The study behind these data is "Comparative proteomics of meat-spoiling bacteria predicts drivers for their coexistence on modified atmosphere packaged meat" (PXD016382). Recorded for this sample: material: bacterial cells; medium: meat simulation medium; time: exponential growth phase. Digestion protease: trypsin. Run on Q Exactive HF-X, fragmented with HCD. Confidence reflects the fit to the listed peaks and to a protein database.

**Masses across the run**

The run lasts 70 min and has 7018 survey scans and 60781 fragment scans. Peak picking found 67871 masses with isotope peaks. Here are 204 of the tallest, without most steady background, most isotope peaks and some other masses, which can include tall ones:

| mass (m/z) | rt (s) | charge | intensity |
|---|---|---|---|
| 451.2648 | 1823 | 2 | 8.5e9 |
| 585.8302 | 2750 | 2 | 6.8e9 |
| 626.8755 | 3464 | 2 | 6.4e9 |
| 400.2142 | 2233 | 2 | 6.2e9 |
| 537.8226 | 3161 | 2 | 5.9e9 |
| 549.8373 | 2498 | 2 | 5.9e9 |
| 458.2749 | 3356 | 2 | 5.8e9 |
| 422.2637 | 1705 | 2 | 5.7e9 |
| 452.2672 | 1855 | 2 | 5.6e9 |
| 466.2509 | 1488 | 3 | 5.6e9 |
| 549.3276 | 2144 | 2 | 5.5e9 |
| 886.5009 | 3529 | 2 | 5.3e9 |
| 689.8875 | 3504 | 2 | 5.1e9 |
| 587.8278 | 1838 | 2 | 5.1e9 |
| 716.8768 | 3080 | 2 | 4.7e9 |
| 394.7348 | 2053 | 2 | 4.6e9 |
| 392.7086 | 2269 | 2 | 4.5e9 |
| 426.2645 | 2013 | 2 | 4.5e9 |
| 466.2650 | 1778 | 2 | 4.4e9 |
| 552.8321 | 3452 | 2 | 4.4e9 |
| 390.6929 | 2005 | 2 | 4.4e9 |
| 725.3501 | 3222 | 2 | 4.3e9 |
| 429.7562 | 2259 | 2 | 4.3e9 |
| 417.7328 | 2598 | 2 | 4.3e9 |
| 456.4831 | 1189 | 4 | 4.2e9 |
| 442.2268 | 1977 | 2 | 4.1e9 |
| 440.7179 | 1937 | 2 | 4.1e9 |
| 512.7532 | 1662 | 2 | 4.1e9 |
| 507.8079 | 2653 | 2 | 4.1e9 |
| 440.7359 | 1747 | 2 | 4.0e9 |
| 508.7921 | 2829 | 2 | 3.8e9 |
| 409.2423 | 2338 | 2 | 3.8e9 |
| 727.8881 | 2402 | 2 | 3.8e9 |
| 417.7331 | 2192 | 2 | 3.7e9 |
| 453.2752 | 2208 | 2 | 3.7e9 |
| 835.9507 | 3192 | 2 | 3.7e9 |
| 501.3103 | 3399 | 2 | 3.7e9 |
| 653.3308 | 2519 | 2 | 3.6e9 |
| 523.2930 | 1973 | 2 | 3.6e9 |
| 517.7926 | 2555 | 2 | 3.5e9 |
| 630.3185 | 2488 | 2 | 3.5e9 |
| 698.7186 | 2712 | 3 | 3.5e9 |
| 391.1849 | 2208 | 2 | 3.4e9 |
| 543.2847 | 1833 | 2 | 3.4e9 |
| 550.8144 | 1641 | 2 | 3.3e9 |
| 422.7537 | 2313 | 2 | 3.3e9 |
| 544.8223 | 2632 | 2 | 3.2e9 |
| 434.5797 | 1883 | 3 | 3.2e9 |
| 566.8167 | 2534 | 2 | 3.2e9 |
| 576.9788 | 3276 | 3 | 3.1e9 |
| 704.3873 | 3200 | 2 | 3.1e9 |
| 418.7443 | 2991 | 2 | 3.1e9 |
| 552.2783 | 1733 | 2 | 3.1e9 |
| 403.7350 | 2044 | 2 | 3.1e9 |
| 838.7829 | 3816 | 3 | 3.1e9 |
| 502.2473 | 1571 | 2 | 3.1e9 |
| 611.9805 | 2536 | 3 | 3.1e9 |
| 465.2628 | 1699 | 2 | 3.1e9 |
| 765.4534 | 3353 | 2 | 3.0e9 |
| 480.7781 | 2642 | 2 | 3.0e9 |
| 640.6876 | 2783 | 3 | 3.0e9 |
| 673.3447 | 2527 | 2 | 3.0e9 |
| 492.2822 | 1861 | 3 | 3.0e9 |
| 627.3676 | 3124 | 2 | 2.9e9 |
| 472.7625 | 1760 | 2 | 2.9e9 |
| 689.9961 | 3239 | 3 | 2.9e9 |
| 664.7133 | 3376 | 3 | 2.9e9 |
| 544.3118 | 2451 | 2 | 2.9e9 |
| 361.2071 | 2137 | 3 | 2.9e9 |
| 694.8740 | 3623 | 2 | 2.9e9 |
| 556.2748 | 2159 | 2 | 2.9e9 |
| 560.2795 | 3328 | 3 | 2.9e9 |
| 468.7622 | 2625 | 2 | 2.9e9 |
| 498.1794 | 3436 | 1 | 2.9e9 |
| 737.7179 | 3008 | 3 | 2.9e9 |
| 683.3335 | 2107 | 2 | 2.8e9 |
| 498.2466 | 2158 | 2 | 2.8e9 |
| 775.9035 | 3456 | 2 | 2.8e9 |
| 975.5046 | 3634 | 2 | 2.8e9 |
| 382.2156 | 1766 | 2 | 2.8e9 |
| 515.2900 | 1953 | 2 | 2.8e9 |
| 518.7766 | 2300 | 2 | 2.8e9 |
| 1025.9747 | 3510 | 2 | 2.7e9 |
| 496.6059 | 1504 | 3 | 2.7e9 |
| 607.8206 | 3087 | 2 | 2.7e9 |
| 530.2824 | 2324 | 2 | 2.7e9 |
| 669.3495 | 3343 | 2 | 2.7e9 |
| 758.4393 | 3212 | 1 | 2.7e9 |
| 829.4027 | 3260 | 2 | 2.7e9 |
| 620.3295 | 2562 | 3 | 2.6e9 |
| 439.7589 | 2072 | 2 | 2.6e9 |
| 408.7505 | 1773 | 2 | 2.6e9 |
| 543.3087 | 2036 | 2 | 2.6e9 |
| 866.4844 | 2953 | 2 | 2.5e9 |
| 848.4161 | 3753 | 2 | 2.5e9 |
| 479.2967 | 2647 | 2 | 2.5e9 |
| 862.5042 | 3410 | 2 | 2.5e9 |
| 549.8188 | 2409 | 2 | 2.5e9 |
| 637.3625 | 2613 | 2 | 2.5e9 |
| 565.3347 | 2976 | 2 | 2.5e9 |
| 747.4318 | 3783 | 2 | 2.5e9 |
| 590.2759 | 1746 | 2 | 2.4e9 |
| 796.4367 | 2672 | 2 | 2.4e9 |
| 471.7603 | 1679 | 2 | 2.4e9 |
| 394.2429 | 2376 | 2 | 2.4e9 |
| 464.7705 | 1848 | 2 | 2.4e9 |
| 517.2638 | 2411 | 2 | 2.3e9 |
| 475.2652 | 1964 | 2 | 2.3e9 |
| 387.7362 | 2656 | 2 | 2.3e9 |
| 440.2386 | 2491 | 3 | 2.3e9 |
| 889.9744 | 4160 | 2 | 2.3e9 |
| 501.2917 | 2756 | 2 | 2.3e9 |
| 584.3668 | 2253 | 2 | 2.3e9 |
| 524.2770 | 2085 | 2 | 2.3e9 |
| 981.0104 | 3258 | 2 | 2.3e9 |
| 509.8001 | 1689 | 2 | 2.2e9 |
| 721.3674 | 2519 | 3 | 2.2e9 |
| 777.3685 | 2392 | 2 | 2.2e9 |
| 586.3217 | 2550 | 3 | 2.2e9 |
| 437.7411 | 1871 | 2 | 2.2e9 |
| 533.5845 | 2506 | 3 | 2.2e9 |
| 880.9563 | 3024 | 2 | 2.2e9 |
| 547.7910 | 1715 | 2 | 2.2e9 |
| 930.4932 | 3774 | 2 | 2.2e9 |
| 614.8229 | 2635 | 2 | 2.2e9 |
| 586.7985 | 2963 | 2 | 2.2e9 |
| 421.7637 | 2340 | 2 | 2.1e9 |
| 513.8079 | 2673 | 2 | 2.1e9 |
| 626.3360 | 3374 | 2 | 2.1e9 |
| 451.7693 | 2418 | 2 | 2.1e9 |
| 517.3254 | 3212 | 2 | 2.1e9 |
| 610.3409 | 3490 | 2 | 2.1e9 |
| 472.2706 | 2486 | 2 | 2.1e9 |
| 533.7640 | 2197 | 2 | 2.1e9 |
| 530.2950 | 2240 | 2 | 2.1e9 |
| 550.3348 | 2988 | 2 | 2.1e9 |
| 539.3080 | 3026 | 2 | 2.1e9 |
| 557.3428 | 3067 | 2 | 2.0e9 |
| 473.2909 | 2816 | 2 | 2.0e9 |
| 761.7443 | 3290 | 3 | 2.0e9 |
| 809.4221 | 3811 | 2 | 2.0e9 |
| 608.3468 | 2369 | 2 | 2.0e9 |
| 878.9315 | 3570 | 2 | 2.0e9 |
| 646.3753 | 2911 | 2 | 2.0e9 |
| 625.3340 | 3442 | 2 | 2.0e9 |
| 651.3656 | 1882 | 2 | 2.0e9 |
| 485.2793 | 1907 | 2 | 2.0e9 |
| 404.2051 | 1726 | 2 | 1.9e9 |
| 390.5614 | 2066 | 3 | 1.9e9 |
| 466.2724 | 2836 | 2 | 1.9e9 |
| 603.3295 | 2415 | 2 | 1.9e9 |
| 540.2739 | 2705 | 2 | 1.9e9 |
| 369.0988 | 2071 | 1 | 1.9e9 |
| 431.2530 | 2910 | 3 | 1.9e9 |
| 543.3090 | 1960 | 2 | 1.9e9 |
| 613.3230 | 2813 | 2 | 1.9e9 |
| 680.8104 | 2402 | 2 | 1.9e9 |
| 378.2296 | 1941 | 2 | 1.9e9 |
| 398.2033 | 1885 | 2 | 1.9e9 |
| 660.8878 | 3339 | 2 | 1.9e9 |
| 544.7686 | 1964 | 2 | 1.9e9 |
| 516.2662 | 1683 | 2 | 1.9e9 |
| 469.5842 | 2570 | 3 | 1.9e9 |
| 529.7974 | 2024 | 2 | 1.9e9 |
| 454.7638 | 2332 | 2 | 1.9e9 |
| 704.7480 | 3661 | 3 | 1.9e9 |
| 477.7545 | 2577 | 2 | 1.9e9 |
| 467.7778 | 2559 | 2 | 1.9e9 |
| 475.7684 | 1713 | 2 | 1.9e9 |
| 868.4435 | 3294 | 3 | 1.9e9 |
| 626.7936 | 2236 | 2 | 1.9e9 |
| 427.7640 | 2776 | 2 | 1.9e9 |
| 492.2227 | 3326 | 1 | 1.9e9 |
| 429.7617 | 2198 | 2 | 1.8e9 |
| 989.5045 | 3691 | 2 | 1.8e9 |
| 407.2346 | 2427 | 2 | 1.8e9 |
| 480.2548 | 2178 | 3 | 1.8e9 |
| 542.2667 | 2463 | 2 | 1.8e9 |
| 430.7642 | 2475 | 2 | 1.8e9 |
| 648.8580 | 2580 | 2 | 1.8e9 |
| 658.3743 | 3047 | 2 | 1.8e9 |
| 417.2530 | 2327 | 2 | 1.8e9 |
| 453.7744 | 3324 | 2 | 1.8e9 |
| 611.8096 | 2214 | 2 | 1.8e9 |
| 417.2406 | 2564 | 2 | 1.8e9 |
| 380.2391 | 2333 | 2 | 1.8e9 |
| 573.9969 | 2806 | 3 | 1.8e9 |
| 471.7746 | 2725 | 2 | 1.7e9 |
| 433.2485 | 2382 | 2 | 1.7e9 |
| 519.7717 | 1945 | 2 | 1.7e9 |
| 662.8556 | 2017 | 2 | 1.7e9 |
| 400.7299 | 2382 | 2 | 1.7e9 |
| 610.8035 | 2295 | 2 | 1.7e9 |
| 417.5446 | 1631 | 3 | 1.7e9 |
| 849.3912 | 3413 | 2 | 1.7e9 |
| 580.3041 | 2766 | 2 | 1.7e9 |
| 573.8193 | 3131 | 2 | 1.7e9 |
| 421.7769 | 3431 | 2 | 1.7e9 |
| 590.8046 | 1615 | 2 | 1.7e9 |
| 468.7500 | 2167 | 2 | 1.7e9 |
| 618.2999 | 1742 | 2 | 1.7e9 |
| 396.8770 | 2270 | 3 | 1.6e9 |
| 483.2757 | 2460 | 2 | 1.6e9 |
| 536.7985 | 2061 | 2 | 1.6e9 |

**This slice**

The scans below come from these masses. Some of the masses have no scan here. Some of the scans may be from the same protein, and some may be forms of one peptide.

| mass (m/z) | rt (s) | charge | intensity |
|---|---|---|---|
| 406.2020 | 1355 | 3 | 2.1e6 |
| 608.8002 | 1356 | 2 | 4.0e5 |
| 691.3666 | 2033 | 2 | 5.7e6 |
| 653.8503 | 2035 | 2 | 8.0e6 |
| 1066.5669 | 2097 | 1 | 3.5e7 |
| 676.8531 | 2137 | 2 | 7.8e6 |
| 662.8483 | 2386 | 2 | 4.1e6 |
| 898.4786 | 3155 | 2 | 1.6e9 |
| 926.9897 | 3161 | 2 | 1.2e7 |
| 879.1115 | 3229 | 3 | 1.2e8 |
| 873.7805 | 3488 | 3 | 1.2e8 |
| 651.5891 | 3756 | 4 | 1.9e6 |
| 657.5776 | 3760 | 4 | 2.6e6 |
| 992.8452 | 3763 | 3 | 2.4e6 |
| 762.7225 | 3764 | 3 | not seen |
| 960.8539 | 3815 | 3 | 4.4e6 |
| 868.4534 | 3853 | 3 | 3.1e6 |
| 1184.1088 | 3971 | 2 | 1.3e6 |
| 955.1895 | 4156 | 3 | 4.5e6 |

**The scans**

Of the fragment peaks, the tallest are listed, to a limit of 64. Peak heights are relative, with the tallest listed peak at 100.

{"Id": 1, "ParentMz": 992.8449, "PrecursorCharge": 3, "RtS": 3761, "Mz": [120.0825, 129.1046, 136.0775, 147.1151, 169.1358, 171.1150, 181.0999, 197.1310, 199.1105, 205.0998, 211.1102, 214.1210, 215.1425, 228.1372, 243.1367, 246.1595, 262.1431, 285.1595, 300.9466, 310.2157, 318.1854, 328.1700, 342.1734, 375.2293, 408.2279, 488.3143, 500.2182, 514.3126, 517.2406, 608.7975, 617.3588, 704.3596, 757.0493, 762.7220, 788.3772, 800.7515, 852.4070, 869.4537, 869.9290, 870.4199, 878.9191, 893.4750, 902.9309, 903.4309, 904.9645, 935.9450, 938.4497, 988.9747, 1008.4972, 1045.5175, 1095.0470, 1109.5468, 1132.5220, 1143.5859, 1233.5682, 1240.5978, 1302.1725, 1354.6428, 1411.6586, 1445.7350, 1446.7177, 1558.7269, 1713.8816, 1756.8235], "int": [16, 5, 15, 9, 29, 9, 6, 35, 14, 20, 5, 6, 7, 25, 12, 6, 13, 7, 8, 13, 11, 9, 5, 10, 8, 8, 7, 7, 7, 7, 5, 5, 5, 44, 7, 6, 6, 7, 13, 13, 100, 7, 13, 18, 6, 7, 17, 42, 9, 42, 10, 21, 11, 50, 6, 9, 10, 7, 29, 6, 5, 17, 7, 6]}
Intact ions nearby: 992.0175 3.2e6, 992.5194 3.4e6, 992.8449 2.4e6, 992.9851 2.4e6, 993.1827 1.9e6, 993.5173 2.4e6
Best hit: MNKFGLPVITATQMLDSMEENPRPTR
Conf.: 90%
Fragment ions: 608.80 is y10++ | 788.38 is y13++ | 852.41 is y14++ | 902.93 is y15++ | 938.45 is y16++ | 988.97 is y17++ | 1045.52 is y18++ | 1095.05 is y19++ | 1143.59 is y20++ | 1302.17 is y23++ | 1558.73 is y13-NH3 | 310.22 is LPV internal | 318.19 is FGL internal | 120.08 is imm(F) | 903.43 is y15++ iso1
Further peaks fit a co-eluting peptide: INPTFGNMTDFEELLDK/2 at m/z 992.48, with 147.12 is y1 | 228.14 is b2 | 262.14 is y2 | 375.23 is y3 | 488.31 is y4 | 617.36 is y5 | 893.48 is y7 | 1008.50 is y8 | 1109.55 is y9 | 1240.60 is y10 | 1354.64 is y11 | 1411.66 is y12 | 1756.82 is y15

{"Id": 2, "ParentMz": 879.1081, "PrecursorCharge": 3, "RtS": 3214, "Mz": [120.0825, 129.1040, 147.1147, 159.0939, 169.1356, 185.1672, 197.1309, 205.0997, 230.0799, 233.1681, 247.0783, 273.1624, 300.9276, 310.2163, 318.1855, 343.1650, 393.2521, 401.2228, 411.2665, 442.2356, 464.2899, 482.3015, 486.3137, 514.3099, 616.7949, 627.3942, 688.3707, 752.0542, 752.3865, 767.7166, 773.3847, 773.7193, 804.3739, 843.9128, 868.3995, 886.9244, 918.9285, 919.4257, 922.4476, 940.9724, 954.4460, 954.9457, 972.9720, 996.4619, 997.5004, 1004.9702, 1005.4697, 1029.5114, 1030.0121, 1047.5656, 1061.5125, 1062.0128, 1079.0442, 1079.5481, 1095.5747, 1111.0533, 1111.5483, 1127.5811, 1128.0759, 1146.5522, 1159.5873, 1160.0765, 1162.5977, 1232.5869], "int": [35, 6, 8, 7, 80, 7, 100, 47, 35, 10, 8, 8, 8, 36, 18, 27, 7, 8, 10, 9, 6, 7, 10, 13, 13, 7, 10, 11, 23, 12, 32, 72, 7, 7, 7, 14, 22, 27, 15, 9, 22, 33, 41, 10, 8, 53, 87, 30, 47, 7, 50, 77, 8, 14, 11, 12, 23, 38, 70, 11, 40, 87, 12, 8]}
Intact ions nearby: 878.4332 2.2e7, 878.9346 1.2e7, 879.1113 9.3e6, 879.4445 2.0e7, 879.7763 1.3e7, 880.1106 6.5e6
Best hit: FGLPVITATQM[Oxidation]LDSM[Oxidation]EENPRPTR
Conf.: 90%
Fragment ions: 1232.59 is y10 | 616.79 is y10++ | 804.37 is y13++ | 868.40 is y14++ | 918.93 is y15++ | 954.45 is y16++ | 1004.97 is y17++ | 1061.51 is y18++ | 1111.05 is y19++ | 773.38 is y20+++ | 205.10 is b2 | 318.19 is b3 | 514.31 is b5 | 627.39 is b6 | 886.92 is y15-CH4SO++ | 922.45 is y16-CH4SO++ | 972.97 is y17-CH4SO++ | 996.46 is y17-NH3++ | 1029.51 is y18-CH4SO++ | 1079.04 is y19-CH4SO++ | 486.31 is a5 | 310.22 is LPV internal | 411.27 is PVIT internal | 482.30 is PVITA internal | 120.08 is imm(F) | 773.72 is y20+++ iso1 | 919.43 is y15++ iso1 | 954.95 is y16++ iso1 | 1005.47 is y17++ iso1 | 1030.01 is y18-CH4SO++ iso1 | 1062.01 is y18++ iso1 | 1079.55 is y19-CH4SO++ iso1 | 1111.55 is y19++ iso1

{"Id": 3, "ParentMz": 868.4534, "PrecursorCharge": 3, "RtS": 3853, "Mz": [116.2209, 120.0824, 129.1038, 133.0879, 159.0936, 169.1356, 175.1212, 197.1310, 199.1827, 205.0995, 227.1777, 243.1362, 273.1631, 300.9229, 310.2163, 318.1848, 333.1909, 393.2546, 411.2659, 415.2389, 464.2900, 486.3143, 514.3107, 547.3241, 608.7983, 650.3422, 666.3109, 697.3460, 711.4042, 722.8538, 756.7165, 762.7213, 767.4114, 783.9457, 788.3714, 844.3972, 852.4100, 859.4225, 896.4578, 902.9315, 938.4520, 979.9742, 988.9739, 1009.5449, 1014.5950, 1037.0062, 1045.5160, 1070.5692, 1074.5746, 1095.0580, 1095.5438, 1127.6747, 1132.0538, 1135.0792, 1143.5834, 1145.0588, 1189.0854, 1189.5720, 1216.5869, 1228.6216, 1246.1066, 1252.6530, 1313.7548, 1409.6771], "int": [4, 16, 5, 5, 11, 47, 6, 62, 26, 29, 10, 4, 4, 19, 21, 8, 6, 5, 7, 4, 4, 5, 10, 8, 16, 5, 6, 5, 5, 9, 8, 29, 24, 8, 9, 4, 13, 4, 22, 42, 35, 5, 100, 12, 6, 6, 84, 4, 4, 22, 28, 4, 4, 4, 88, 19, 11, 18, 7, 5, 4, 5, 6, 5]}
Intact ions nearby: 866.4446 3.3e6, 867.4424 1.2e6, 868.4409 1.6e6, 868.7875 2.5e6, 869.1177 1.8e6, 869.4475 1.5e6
Compared with scan 2, this peptide measures about 31.96 Da lighter. The peaks in common include scan 2's b2, b3 and b5. Shifted by that mass, divided by the ion's charge: that scan's y14++ to 852.41, y15++ to 902.93, y16++ to 938.45, y17++ to 988.97, y18++ to 1045.52.
Best hit: FGLPVITATQMLDSMEENPRPTR
Conf.: 90%
Fragment ions: 175.12 is y1 | 1216.59 is y10 | 608.80 is y10++ | 666.31 is y11++ | 722.85 is y12++ | 788.37 is y13++ | 852.41 is y14++ | 902.93 is y15++ | 938.45 is y16++ | 988.97 is y17++ | 1045.52 is y18++ | 1095.06 is y19++ | 1143.58 is y20++ | 762.72 is y20+++ | 1228.62 is y22++ | 205.10 is b2 | 318.18 is b3 | 415.24 is b4 | 514.31 is b5 | 979.97 is y17-H2O++ | 1037.01 is y18-NH3++ | 486.31 is a5 | 169.14 is PV-CO internal | 197.13 is PV internal | 310.22 is LPV internal | 411.27 is PVIT internal | 120.08 is imm(F)

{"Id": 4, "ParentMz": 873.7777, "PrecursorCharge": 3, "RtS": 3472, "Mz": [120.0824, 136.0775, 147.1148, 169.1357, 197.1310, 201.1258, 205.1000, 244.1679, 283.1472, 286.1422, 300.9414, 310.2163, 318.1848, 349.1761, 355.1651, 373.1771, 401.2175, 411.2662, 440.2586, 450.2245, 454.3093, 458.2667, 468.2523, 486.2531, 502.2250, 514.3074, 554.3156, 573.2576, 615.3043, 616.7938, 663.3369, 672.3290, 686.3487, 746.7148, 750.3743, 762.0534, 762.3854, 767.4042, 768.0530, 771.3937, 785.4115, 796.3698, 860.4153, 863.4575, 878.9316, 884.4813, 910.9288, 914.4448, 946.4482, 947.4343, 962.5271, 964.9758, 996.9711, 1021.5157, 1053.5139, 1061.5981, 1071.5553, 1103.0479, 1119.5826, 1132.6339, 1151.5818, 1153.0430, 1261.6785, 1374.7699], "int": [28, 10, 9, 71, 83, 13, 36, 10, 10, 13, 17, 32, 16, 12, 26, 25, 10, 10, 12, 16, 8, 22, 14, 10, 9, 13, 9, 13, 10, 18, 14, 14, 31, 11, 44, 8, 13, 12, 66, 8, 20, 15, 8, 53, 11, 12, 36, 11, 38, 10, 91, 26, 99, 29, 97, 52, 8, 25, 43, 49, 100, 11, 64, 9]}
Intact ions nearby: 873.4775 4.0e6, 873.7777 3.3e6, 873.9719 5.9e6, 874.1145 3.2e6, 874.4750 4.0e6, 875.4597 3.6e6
Relative to scan 2, this peptide measures about 15.99 Da lighter. The peaks in common include scan 2's b2, b3, b5 and y10++. Moved by the same mass, divided by the ion's charge: that scan's y13++ to 796.37, y15++ to 910.93, y16++ to 946.45, y17++ to 996.97, y18++ to 1053.51.
Best hit: FGLPVITATQMLDSM[Oxidation]EENPRPTR
Conf.: 85%
Next best: FGLPVITATQM[Oxidation]LDSMEENPRPTR 5%
Localization is not certain.
Fragment ions under the best match: 616.79 is y10++ | 796.37 is y13++ | 910.93 is y15++ | 946.45 is y16++ | 996.97 is y17++ | 1053.51 is y18++ | 1103.05 is y19++ | 1151.58 is y20++ | 768.05 is y20+++ | 205.10 is b2 | 318.18 is b3 | 514.31 is b5 | 878.93 is y15-CH4SO++ | 914.44 is y16-CH4SO++ | 964.98 is y17-CH4SO++ | 1021.52 is y18-CH4SO++ | 1119.58 is y20-CH4SO++ | 310.22 is LPV internal | 411.27 is PVIT internal | 120.08 is imm(F)
Further peaks fit a co-eluting peptide: IGDSIEAVVISNVTSDK/2 at m/z 873.97, with 147.11 is y1 | 286.14 is b3 | 349.18 is y3 | 373.18 is b4 | 450.22 is y4 | 615.30 is b6 | 663.34 is y6 | 686.35 is b7 | 750.37 is y7 | 785.41 is b8 | 863.46 is y8 | 884.48 is b9 | 962.53 is y9 | 1061.60 is y10 | 1132.63 is y11 | 1261.68 is y12 | 1374.77 is y13

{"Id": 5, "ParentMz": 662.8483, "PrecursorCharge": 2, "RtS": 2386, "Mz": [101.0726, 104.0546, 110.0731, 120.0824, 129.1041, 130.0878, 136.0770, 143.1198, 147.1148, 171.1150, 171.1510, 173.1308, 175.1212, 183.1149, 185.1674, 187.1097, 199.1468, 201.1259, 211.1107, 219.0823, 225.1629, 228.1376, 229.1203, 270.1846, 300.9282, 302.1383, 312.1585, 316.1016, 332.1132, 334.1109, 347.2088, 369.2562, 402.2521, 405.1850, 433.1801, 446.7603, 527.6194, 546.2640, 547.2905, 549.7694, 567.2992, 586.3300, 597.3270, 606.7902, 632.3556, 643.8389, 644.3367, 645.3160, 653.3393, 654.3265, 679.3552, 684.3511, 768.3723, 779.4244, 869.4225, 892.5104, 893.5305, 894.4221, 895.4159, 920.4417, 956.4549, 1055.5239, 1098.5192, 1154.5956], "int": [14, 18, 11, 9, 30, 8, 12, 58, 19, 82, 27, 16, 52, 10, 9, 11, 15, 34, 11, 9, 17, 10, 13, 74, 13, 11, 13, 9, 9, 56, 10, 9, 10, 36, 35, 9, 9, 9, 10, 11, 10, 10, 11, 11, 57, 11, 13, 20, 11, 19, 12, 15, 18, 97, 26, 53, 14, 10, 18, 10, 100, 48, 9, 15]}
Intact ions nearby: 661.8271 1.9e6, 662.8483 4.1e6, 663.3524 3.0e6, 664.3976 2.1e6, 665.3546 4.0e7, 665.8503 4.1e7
Best hit: AVVVSTNSGYTAR
Conf.: 90%
Fragment ions: 175.12 is y1 | 347.21 is y3 | 567.30 is y5 | 654.33 is y6 | 768.37 is y7 | 869.42 is y8 | 956.45 is y9 | 1055.52 is y10 | 1154.60 is y11 | 171.12 is b2 | 270.18 is b3 | 369.26 is b4 | 143.12 is a2 | 136.08 is imm(Y)

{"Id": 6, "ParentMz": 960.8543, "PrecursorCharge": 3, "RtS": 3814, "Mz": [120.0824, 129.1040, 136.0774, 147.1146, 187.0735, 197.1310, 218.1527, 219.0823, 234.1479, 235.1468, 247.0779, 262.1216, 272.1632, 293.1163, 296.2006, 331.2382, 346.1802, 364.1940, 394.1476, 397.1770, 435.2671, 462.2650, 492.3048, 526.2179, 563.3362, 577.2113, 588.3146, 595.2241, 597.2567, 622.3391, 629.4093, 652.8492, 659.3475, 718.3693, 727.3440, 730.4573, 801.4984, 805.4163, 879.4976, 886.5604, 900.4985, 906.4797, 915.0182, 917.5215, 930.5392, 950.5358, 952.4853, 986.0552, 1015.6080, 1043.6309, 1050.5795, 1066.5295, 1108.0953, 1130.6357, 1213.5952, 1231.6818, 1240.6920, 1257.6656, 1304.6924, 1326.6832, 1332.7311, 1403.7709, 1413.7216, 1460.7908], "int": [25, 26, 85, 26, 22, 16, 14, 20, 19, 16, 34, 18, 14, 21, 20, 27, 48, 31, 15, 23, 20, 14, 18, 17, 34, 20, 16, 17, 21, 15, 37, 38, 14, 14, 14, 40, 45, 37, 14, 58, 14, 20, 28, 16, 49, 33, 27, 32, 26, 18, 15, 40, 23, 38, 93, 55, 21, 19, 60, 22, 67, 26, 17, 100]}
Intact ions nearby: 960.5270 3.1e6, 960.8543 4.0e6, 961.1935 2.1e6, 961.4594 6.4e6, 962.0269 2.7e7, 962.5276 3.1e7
Best hit: GLTLNYGVVPVVYEAPSTIDEM[Oxidation]IALAK as its M+1 isotope
Conf.: 60%
Fragment ions: 147.11 is y1 | 218.15 is y2 | 331.24 is y3 | 906.48 is y8 | 1304.69 is y12 | 652.85 is y12++ | 272.16 is b3 | 917.52 is b9 | 129.10 is y1-H2O | 1240.69 is y12-CH4SO | 900.50 is b9-NH3 | 136.08 is imm(Y)

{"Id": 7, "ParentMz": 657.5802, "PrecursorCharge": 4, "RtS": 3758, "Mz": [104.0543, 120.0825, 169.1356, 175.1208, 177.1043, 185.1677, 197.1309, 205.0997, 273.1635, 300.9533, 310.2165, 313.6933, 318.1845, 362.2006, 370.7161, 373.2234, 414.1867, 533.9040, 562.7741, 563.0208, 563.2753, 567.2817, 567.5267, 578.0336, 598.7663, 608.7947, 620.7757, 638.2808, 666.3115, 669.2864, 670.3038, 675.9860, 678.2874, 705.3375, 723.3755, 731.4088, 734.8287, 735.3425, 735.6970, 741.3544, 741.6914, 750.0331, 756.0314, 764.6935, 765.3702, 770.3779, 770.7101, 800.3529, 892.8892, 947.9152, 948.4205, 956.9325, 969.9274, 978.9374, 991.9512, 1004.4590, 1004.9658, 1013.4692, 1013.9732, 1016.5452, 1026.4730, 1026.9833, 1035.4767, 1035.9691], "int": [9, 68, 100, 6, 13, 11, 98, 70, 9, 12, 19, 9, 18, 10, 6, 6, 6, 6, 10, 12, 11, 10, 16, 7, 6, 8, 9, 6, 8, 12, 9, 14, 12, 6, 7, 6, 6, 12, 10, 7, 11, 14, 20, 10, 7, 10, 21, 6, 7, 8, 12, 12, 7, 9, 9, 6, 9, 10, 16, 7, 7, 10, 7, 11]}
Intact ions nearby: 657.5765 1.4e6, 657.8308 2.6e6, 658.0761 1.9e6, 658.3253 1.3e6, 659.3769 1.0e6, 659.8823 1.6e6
Against scan 3, the neutral mass is about 23.95 Da heavier. Shared peaks include scan 3's b2, b3, y1 and y10++. Moved by the same mass, divided by the ion's charge: scan 3's y11++ to 678.29, y12++ to 734.83, y13++ to 800.35, y20+++ to 770.71.
Best hit: FGLPVITATQMLDSMEENPRPTR, carrying an aluminium ion in place of three protons (+23.958 Da) at an undetermined site
Conf.: 90%
Fragment ions: 175.12 is y1 | 373.22 is y3 | 313.69 is y5++ | 370.72 is y6++ | 608.79 is y10++ | 678.29 is y11++ | 734.83 is y12++ | 800.35 is y13++ | 533.90 is y13+++ | 705.34 is y18+++ | 770.71 is y20+++ | 205.10 is b2 | 318.18 is b3 | 362.20 is y6-NH3++ | 669.29 is y11-H2O++ | 991.95 is y17-H2O++ | 177.10 is a2 | 310.22 is LPV internal | 104.05 is imm(M) | 120.08 is imm(F)

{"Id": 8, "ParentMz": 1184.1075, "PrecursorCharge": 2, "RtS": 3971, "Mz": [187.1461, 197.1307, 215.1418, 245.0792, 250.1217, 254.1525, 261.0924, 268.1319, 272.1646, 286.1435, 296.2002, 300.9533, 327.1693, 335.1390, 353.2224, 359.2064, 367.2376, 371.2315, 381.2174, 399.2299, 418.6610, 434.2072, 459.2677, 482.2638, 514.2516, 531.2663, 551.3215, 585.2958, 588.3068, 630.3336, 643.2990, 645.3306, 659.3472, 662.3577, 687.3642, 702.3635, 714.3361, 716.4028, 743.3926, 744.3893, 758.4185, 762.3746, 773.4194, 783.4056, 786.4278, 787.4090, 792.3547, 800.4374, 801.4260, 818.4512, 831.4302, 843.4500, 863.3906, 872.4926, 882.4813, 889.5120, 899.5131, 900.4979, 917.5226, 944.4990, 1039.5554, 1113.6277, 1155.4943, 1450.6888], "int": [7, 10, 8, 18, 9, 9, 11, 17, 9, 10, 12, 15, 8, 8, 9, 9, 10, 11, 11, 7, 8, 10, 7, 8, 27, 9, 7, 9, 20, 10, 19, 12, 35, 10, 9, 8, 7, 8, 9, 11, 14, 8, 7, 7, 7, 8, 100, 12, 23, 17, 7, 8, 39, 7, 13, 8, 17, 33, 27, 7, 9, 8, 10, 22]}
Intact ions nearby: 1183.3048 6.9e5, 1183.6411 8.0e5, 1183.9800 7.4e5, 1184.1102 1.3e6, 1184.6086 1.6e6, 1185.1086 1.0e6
Best hit: GLTLNYGVVPVVYEAPSTIDEM
Conf.: 90%
Fragment ions: 792.35 is y7 | 863.39 is y8 | 1155.49 is y10 | 1450.69 is y13 | 272.16 is b3 | 662.36 is b6 | 818.45 is b8 | 917.52 is b9 | 1113.63 is b11 | 261.09 is y2-H2O | 254.15 is b3-H2O | 367.24 is b4-H2O | 482.26 is b5-NH3 | 645.33 is b6-NH3 | 702.36 is b7-NH3 | 800.44 is b8-H2O | 801.43 is b8-NH3 | 899.51 is b9-H2O | 900.50 is b9-NH3 | 187.15 is LT-CO internal | 197.13 is VP internal | 215.14 is LT internal | 245.08 is DE internal | 268.13 is PST-H2O internal | 286.14 is PST internal | 296.20 is VVP internal | 335.14 is NYG internal | 353.22 is GVVP internal | 399.23 is PSTI internal | 434.21 is NYGV internal | 459.27 is PVVY internal | 588.31 is PVVYE internal | 643.30 is PSTIDE internal | 659.35 is PVVYEA internal

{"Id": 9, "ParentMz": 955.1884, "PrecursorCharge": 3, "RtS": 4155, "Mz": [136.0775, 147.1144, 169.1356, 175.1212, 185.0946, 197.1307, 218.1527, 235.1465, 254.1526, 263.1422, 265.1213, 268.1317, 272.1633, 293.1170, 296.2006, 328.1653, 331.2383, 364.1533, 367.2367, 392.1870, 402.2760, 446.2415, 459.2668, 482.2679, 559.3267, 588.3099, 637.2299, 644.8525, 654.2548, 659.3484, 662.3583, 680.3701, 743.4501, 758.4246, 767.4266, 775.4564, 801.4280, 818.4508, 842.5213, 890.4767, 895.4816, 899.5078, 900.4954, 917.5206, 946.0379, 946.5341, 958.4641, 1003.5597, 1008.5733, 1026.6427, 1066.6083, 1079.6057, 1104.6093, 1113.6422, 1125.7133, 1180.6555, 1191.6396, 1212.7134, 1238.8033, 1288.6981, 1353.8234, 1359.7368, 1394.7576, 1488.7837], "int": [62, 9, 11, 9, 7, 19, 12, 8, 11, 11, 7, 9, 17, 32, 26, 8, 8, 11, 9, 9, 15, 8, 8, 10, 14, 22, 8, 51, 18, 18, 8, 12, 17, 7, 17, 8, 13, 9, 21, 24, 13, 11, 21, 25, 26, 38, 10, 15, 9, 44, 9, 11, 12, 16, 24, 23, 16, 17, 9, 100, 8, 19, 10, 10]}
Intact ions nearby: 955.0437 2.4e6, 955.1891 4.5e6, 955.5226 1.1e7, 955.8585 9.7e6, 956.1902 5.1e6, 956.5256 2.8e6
Compared with scan 8, the neutral mass is about 496.34 Da heavier. Shared peaks include scan 8's b3, b6, b8, b9 and b11. Moved by the same mass: that scan's y7 to 1288.70 (y12 here), y8 to 1359.74 (y13 here).
Best hit: GLTLNYGVVPVVYEAPSTIDEMIALAK
Conf.: 99%
Fragment ions: 147.11 is y1 | 218.15 is y2 | 331.24 is y3 | 402.28 is y4 | 890.48 is y8 | 1003.56 is y9 | 1104.61 is y10 | 1191.64 is y11 | 1288.70 is y12 | 644.85 is y12++ | 1359.74 is y13 | 680.37 is y13++ | 1488.78 is y14 | 272.16 is b3 | 662.36 is b6 | 818.45 is b8 | 917.52 is b9 | 1113.64 is b11 | 1212.71 is b12 | 758.42 is y7-NH3 | 1394.76 is y26-H2O++ | 254.15 is b3-H2O | 367.24 is b4-H2O | 482.27 is b5-NH3 | 801.43 is b8-NH3 | 899.51 is b9-H2O | 900.50 is b9-NH3 | 169.14 is VP-CO internal | 185.09 is PS internal | 197.13 is VP internal | 235.15 is VY-CO internal | 263.14 is VY internal | 265.12 is YE-CO internal | 293.12 is YE internal | 296.20 is VVP internal | 364.15 is YEA internal | 392.19 is VYE internal | 459.27 is PVVY internal | 588.31 is PVVYE internal | 659.35 is PVVYEA internal | 136.08 is imm(Y)

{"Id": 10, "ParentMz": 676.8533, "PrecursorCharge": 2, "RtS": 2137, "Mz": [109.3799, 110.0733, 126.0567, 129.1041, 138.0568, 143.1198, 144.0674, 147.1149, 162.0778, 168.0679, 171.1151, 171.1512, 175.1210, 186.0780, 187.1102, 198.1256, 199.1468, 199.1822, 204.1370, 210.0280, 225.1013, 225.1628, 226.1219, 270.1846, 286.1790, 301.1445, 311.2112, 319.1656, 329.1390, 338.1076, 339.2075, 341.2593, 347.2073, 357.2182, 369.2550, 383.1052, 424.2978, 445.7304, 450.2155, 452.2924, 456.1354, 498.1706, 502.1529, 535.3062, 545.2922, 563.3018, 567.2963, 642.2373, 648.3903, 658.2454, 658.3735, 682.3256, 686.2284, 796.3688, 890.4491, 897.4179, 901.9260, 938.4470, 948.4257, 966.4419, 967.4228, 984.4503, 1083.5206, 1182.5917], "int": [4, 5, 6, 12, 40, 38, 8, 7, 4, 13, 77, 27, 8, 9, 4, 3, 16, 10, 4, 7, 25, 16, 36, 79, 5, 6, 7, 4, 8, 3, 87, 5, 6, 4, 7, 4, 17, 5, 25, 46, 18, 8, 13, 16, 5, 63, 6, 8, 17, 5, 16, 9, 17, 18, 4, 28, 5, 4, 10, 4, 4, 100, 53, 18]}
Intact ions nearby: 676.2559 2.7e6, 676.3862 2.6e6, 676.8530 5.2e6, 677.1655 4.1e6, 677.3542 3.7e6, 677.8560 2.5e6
Against scan 5, this peptide measures about 28.01 Da heavier. Recurring here: scan 5's b2, b3, b4, y1, y3 and y5. Shifted by that mass: scan 5's y6 to 682.33, y7 to 796.37, y8 to 897.42, y9 to 984.45, y10 to 1083.52.
Best hit: AVVVSTNS[Formyl]GYTAR
Conf.: 90%
Fragment ions: 175.12 is y1 | 347.21 is y3 | 567.30 is y5 | 682.33 is y6 | 796.37 is y7 | 897.42 is y8 | 984.45 is y9 | 1083.52 is y10 | 1182.59 is y11 | 171.12 is b2 | 270.18 is b3 | 369.26 is b4 | 966.44 is y9-H2O | 967.42 is y9-NH3 | 143.12 is a2 | 341.26 is a4 | 286.18 is VVS internal

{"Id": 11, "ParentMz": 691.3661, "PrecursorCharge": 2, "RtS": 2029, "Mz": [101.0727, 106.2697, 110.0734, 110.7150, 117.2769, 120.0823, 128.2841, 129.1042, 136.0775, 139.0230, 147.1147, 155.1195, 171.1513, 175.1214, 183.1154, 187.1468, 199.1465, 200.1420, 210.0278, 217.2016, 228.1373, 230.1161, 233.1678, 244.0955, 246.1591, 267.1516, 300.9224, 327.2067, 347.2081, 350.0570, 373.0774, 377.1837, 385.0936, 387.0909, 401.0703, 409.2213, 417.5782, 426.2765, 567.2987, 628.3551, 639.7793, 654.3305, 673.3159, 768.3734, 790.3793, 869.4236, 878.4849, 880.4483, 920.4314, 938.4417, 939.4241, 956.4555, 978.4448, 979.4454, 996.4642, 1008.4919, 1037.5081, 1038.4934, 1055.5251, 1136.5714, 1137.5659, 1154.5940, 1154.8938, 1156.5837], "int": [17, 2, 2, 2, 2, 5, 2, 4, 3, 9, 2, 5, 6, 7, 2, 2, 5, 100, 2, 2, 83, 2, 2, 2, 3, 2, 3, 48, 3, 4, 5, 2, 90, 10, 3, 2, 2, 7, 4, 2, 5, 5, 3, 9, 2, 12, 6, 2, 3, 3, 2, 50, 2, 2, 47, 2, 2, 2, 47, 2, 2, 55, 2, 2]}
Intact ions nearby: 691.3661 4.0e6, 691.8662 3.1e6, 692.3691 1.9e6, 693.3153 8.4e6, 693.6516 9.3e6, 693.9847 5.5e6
Compared with scan 5, the neutral mass is about 57.04 Da heavier. The peaks in common include scan 5's y3, y5, y6, y7, y8, y9, y10 and y11.
Best hit: [Carbamidomethyl]-AVVVSTNSGYTAR
Conf.: 70%
Fragment ions: 175.12 is y1 | 246.16 is y2 | 347.21 is y3 | 567.30 is y5 | 654.33 is y6 | 768.37 is y7 | 869.42 is y8 | 956.46 is y9 | 1055.53 is y10 | 1154.59 is y11 | 228.14 is b2 | 327.21 is b3 | 426.28 is b4 | 1136.57 is b11 | 938.44 is y9-H2O | 939.42 is y9-NH3 | 1037.51 is y10-H2O | 1038.49 is y10-NH3 | 1137.57 is y11-NH3 | 101.07 is a1 | 200.14 is a2 | 171.15 is VV-CO internal | 199.15 is VV internal | 136.08 is imm(Y)

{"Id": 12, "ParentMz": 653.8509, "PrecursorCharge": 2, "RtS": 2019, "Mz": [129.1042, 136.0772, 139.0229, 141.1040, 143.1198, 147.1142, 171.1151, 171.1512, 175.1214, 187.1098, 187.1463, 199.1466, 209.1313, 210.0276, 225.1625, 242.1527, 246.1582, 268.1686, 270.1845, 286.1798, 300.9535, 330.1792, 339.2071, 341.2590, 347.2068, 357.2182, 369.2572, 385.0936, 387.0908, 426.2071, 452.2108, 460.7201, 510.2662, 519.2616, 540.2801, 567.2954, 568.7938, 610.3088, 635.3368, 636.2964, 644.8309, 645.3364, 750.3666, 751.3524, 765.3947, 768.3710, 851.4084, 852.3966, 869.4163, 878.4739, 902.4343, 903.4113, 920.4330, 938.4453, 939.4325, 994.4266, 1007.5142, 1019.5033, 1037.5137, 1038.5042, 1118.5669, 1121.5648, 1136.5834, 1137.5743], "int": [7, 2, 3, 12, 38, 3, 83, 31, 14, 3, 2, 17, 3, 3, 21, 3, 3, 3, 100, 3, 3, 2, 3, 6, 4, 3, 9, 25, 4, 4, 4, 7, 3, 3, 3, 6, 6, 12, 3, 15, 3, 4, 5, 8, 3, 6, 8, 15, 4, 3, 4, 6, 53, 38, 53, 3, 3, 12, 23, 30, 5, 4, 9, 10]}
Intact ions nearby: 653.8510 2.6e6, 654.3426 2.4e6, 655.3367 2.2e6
Best hit: AVVVST[Dehydrated]NSGYTAR
Conf.: 45%
Next best: AVVVS[Dehydrated]TNSGYTAR 40%
Localization is not certain.
Fragment ions under the best match: 175.12 is y1 | 246.16 is y2 | 347.21 is y3 | 510.27 is y4 | 567.30 is y5 | 768.37 is y7 | 851.41 is y8 | 426.21 is y8++ | 938.45 is y9 | 1037.51 is y10 | 519.26 is y10++ | 1136.58 is y11 | 568.79 is y11++ | 171.12 is b2 | 270.18 is b3 | 369.26 is b4 | 330.18 is y3-NH3 | 750.37 is y7-H2O | 751.35 is y7-NH3 | 920.43 is y9-H2O | 460.72 is y9-H2O++ | 1019.50 is y10-H2O | 1118.57 is y11-H2O | 143.12 is a2 | 341.26 is a4 | 645.34 is precursor-NH3++ | 171.15 is VV-CO internal | 187.11 is VS internal | 199.15 is VV internal | 268.17 is VVS-H2O internal | 286.18 is VVS internal | 136.08 is imm(Y)

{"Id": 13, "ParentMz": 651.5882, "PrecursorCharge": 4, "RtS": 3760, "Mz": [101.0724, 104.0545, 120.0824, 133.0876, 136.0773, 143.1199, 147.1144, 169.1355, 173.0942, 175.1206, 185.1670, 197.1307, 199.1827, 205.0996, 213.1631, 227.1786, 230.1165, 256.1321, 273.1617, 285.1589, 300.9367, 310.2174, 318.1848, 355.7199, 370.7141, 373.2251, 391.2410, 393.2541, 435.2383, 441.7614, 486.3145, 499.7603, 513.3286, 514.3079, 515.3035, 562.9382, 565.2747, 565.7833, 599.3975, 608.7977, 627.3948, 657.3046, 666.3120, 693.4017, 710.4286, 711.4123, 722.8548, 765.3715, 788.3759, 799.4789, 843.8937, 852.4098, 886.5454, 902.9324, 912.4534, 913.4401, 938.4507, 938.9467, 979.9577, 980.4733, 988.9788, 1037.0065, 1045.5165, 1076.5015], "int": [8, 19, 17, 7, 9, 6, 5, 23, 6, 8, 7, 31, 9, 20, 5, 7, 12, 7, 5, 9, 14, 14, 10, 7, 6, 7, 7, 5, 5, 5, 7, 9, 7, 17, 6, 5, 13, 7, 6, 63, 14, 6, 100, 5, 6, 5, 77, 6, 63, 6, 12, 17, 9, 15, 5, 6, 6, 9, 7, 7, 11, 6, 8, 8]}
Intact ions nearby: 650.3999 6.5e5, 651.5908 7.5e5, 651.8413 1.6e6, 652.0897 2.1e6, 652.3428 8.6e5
Same neutral mass as scan 3, at another charge, but 2 min earlier. Shared peaks include scan 3's y11++, y12++, y13++, y14++, y15++, y16++, y17++ and y18++.
Best hit: FGLPVITATQMLDSMEENPRPTR
Conf.: 99%
Fragment ions: 175.12 is y1 | 373.23 is y3 | 370.71 is y6++ | 435.24 is y7++ | 499.76 is y8++ | 608.80 is y10++ | 666.31 is y11++ | 722.85 is y12++ | 788.38 is y13++ | 852.41 is y14++ | 902.93 is y15++ | 938.45 is y16++ | 988.98 is y17++ | 1045.52 is y18++ | 205.10 is b2 | 318.18 is b3 | 514.31 is b5 | 627.39 is b6 | 799.48 is b8 | 657.30 is y11-H2O++ | 843.89 is y14-NH3++ | 1037.01 is y18-NH3++ | 710.43 is b7-H2O | 486.31 is a5 | 599.40 is a6 | 169.14 is PV-CO internal | 173.09 is TA internal | 185.17 is VI-CO internal | 197.13 is PV internal | 213.16 is VI internal | 230.12 is TQ internal | 310.22 is LPV internal | 101.07 is imm(Q) | 104.05 is imm(M) | 120.08 is imm(F) | 938.95 is y16++ iso1

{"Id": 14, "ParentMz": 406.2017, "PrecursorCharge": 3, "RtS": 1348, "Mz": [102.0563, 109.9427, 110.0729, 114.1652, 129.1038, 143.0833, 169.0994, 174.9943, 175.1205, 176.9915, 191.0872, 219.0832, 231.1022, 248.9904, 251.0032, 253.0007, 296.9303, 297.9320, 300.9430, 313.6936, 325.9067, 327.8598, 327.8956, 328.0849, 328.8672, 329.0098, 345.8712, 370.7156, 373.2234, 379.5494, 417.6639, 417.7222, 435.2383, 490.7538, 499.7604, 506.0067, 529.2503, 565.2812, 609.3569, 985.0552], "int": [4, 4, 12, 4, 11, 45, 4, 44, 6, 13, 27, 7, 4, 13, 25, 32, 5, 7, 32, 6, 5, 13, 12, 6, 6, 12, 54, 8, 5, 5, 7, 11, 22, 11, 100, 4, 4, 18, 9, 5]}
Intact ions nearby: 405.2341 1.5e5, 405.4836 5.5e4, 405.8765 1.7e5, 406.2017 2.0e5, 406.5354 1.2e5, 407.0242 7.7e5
Compared with scan 13, this peptide measures about 1386.74 Da lighter. Shared peaks include that scan's y1, y3, y6++, y7++ and y8++.
Best hit: SMEENPRPTR
Conf.: 99%
Fragment ions: 175.12 is y1 | 373.22 is y3 | 313.69 is y5++ | 370.72 is y6++ | 435.24 is y7++ | 499.76 is y8++ | 565.28 is y9++ | 219.08 is b2 | 609.36 is y5-NH3 | 490.75 is y8-H2O++ | 191.09 is a2 | 102.06 is imm(E)

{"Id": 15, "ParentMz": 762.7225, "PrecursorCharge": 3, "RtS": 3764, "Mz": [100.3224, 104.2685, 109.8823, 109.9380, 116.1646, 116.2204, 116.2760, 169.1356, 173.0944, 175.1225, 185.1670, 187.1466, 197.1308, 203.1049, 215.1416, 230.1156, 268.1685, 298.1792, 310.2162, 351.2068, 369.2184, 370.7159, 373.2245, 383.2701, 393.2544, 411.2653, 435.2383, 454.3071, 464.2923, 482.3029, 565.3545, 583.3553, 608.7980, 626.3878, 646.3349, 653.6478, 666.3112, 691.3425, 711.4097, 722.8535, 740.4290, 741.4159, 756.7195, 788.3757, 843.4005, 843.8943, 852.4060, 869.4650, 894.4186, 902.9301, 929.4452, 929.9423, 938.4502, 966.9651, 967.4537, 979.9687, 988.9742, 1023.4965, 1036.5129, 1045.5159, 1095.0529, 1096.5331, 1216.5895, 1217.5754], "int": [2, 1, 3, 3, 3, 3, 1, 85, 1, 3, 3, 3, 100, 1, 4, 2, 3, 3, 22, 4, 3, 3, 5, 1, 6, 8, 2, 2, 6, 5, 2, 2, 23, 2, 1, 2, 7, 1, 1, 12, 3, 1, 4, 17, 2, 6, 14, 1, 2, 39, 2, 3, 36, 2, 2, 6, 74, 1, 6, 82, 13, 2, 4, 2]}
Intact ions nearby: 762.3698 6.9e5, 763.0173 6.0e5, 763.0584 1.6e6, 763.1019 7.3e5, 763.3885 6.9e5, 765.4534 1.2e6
Compared with scan 13, this peptide measures about 317.18 Da lighter. Recurring here: scan 13's y11++, y12++, y13++, y14++, y15++, y16++, y17++ and y18++. Shifted by that mass: scan 13's b5 to 197.13 (b2 here), b6 to 310.22 (b3 here), b8 to 482.30 (b5 here).
Best hit: PVITATQMLDSMEENPRPTR
Conf.: 99%
Fragment ions: 175.12 is y1 | 373.22 is y3 | 740.43 is y6 | 370.72 is y6++ | 869.47 is y7 | 435.24 is y7++ | 1216.59 is y10 | 608.80 is y10++ | 666.31 is y11++ | 722.85 is y12++ | 788.38 is y13++ | 852.41 is y14++ | 902.93 is y15++ | 938.45 is y16++ | 988.97 is y17++ | 1045.52 is y18++ | 1095.05 is y19++ | 197.13 is b2 | 310.22 is b3 | 411.27 is b4 | 482.30 is b5 | 583.36 is b6 | 711.41 is b7 | 843.40 is y14-H2O++ | 843.89 is y14-NH3++ | 894.42 is y15-NH3++ | 929.45 is y16-H2O++ | 929.94 is y16-NH3++ | 979.97 is y17-H2O++ | 1036.51 is y18-H2O++ | 393.25 is b4-H2O | 464.29 is b5-H2O | 169.14 is a2 | 383.27 is a4 | 454.31 is a5 | 756.72 is precursor-H2O+++ | 173.09 is TA internal | 187.15 is IT-CO internal | 215.14 is IT internal | 230.12 is TQ internal

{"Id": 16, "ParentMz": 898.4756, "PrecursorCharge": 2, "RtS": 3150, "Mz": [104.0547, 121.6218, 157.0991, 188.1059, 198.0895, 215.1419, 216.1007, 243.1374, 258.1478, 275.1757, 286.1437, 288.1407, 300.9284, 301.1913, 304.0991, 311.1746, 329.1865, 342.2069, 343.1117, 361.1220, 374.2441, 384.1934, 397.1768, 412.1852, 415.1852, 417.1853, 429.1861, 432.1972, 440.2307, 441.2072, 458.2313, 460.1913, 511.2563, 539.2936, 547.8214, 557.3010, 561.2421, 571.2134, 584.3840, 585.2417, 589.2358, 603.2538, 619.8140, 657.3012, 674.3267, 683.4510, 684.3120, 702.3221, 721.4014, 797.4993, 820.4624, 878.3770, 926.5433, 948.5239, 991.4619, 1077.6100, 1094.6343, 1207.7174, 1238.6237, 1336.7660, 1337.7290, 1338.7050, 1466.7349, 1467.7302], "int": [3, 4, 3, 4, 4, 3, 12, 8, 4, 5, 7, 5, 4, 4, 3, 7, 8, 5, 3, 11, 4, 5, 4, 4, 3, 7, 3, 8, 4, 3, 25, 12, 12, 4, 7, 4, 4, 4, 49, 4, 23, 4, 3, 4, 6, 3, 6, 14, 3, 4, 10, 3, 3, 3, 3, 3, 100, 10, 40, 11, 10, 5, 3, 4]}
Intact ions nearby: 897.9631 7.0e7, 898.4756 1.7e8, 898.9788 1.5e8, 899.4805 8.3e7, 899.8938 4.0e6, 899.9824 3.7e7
Best hit: GDMGVEIPAENVPLVQK
Conf.: 99%
Fragment ions: 275.18 is y2 | 374.24 is y3 | 584.38 is y5 | 683.45 is y6 | 797.50 is y7 | 926.54 is y8 | 1094.63 is y10 | 547.82 is y10++ | 1207.72 is y11 | 1336.77 is y12 | 304.10 is b3 | 361.12 is b4 | 460.19 is b5 | 589.24 is b6 | 702.32 is b7 | 258.15 is y2-NH3 | 1077.61 is y10-NH3 | 343.11 is b4-H2O | 684.31 is b7-H2O | 432.20 is a5 | 561.24 is a6 | 674.33 is a7 | 157.10 is GV internal | 215.14 is EI-CO internal | 243.14 is EI internal | 286.14 is GVE internal | 288.14 is MGV internal | 311.17 is NVP internal | 342.21 is VEI internal | 412.19 is PAEN internal | 417.19 is MGVE internal | 511.26 is PAENV internal | 104.05 is imm(M)
Further peaks fit a co-eluting peptide: NTLEVPSYAMAEQITK/2 at m/z 897.96, with 216.10 is b2 | 329.19 is b3 | 458.23 is b4 | 557.30 is b5 | 1238.62 is y11 | 1466.73 is y13

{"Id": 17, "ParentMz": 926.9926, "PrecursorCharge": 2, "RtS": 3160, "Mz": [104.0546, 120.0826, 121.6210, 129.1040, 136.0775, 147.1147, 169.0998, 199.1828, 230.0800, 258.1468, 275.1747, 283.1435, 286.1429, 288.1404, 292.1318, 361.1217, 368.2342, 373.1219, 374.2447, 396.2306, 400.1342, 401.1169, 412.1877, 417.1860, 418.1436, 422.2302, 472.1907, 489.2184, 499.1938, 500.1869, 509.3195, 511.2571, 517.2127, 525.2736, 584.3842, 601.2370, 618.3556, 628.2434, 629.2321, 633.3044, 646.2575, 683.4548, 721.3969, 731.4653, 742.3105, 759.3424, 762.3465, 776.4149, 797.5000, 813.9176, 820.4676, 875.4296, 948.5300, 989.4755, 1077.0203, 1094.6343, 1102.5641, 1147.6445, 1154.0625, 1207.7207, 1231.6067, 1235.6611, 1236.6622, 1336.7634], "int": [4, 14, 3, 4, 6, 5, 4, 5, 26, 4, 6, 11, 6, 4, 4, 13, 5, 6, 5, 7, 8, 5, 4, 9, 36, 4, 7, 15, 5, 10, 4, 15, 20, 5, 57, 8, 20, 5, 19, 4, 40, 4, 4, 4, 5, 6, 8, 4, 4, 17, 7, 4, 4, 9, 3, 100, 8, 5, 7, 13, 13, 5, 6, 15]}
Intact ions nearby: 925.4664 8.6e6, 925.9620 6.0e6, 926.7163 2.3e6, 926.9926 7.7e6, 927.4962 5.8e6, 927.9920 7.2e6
Best hit: [Carbamidomethyl]-GDMGVEIPAENVPLVQK
Conf.: 35%
Next best: GD[Carbamidomethyl]MGVEIPAENVPLVQK 25%
Localization is not certain.
Fragment ions under the best match: 147.11 is y1 | 275.17 is y2 | 374.24 is y3 | 584.38 is y5 | 683.45 is y6 | 797.50 is y7 | 1094.63 is y10 | 1207.72 is y11 | 1336.76 is y12 | 230.08 is b2 | 361.12 is b3 | 418.14 is b4 | 517.21 is b5 | 646.26 is b6 | 759.34 is b7 | 129.10 is y1-H2O | 258.15 is y2-NH3 | 400.13 is b4-H2O | 628.24 is b6-H2O | 489.22 is a5 | 169.10 is PA internal | 286.14 is GVE internal | 288.14 is MGV internal | 412.19 is PAEN internal | 417.19 is MGVE internal | 511.26 is PAENV internal | 104.05 is imm(M)

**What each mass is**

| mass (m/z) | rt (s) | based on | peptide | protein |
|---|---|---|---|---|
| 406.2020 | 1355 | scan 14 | SMEENPRPTR | pyk |
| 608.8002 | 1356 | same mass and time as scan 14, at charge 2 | SMEENPRPTR | pyk |
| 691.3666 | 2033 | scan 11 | [Carbamidomethyl]-AVVVSTNSGYTAR (uncertain) | pyk, if the peptide is right |
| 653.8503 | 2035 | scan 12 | AVVVST[Dehydrated]NSGYTAR (site uncertain) | pyk |
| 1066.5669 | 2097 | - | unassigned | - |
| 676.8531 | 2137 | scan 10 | AVVVSTNS[Formyl]GYTAR | pyk |
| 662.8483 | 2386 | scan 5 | AVVVSTNSGYTAR | pyk |
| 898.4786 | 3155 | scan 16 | GDMGVEIPAENVPLVQK | pyk |
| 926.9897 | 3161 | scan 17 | [Carbamidomethyl]-GDMGVEIPAENVPLVQK (only a guess) | pyk, if the peptide is right |
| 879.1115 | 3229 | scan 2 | FGLPVITATQM[Oxidation]LDSM[Oxidation]EENPRPTR | pyk |
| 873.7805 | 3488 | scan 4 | FGLPVITATQMLDSM[Oxidation]EENPRPTR (site uncertain) | pyk |
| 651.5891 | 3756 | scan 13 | FGLPVITATQMLDSMEENPRPTR | pyk |
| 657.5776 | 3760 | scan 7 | FGLPVITATQMLDSMEENPRPTR + an aluminium ion in place of three protons (+23.958 Da) (site open) | pyk |
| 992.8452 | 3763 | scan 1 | MNKFGLPVITATQMLDSMEENPRPTR | pyk |
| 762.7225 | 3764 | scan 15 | PVITATQMLDSMEENPRPTR | pyk |
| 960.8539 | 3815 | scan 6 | GLTLNYGVVPVVYEAPSTIDEM[Oxidation]IALAK as its M+1 isotope (uncertain) | pyk, if the peptide is right |
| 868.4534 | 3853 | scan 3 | FGLPVITATQMLDSMEENPRPTR | pyk |
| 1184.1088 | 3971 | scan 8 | GLTLNYGVVPVVYEAPSTIDEM | pyk |
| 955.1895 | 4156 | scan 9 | GLTLNYGVVPVVYEAPSTIDEMIALAK | pyk |

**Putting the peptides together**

- Scans 1, 2, 3, 4, 5, 7, 8, 9, 10, 12, 13, 14, 15 and 16: 8 peptides of Pyruvate kinase (pyk, A0AB35G0F5). These scans cover residues 246-262, 268-293, 375-387 and 410-436 of its 473 residues. Scans 6, 11 and 17 may belong here too.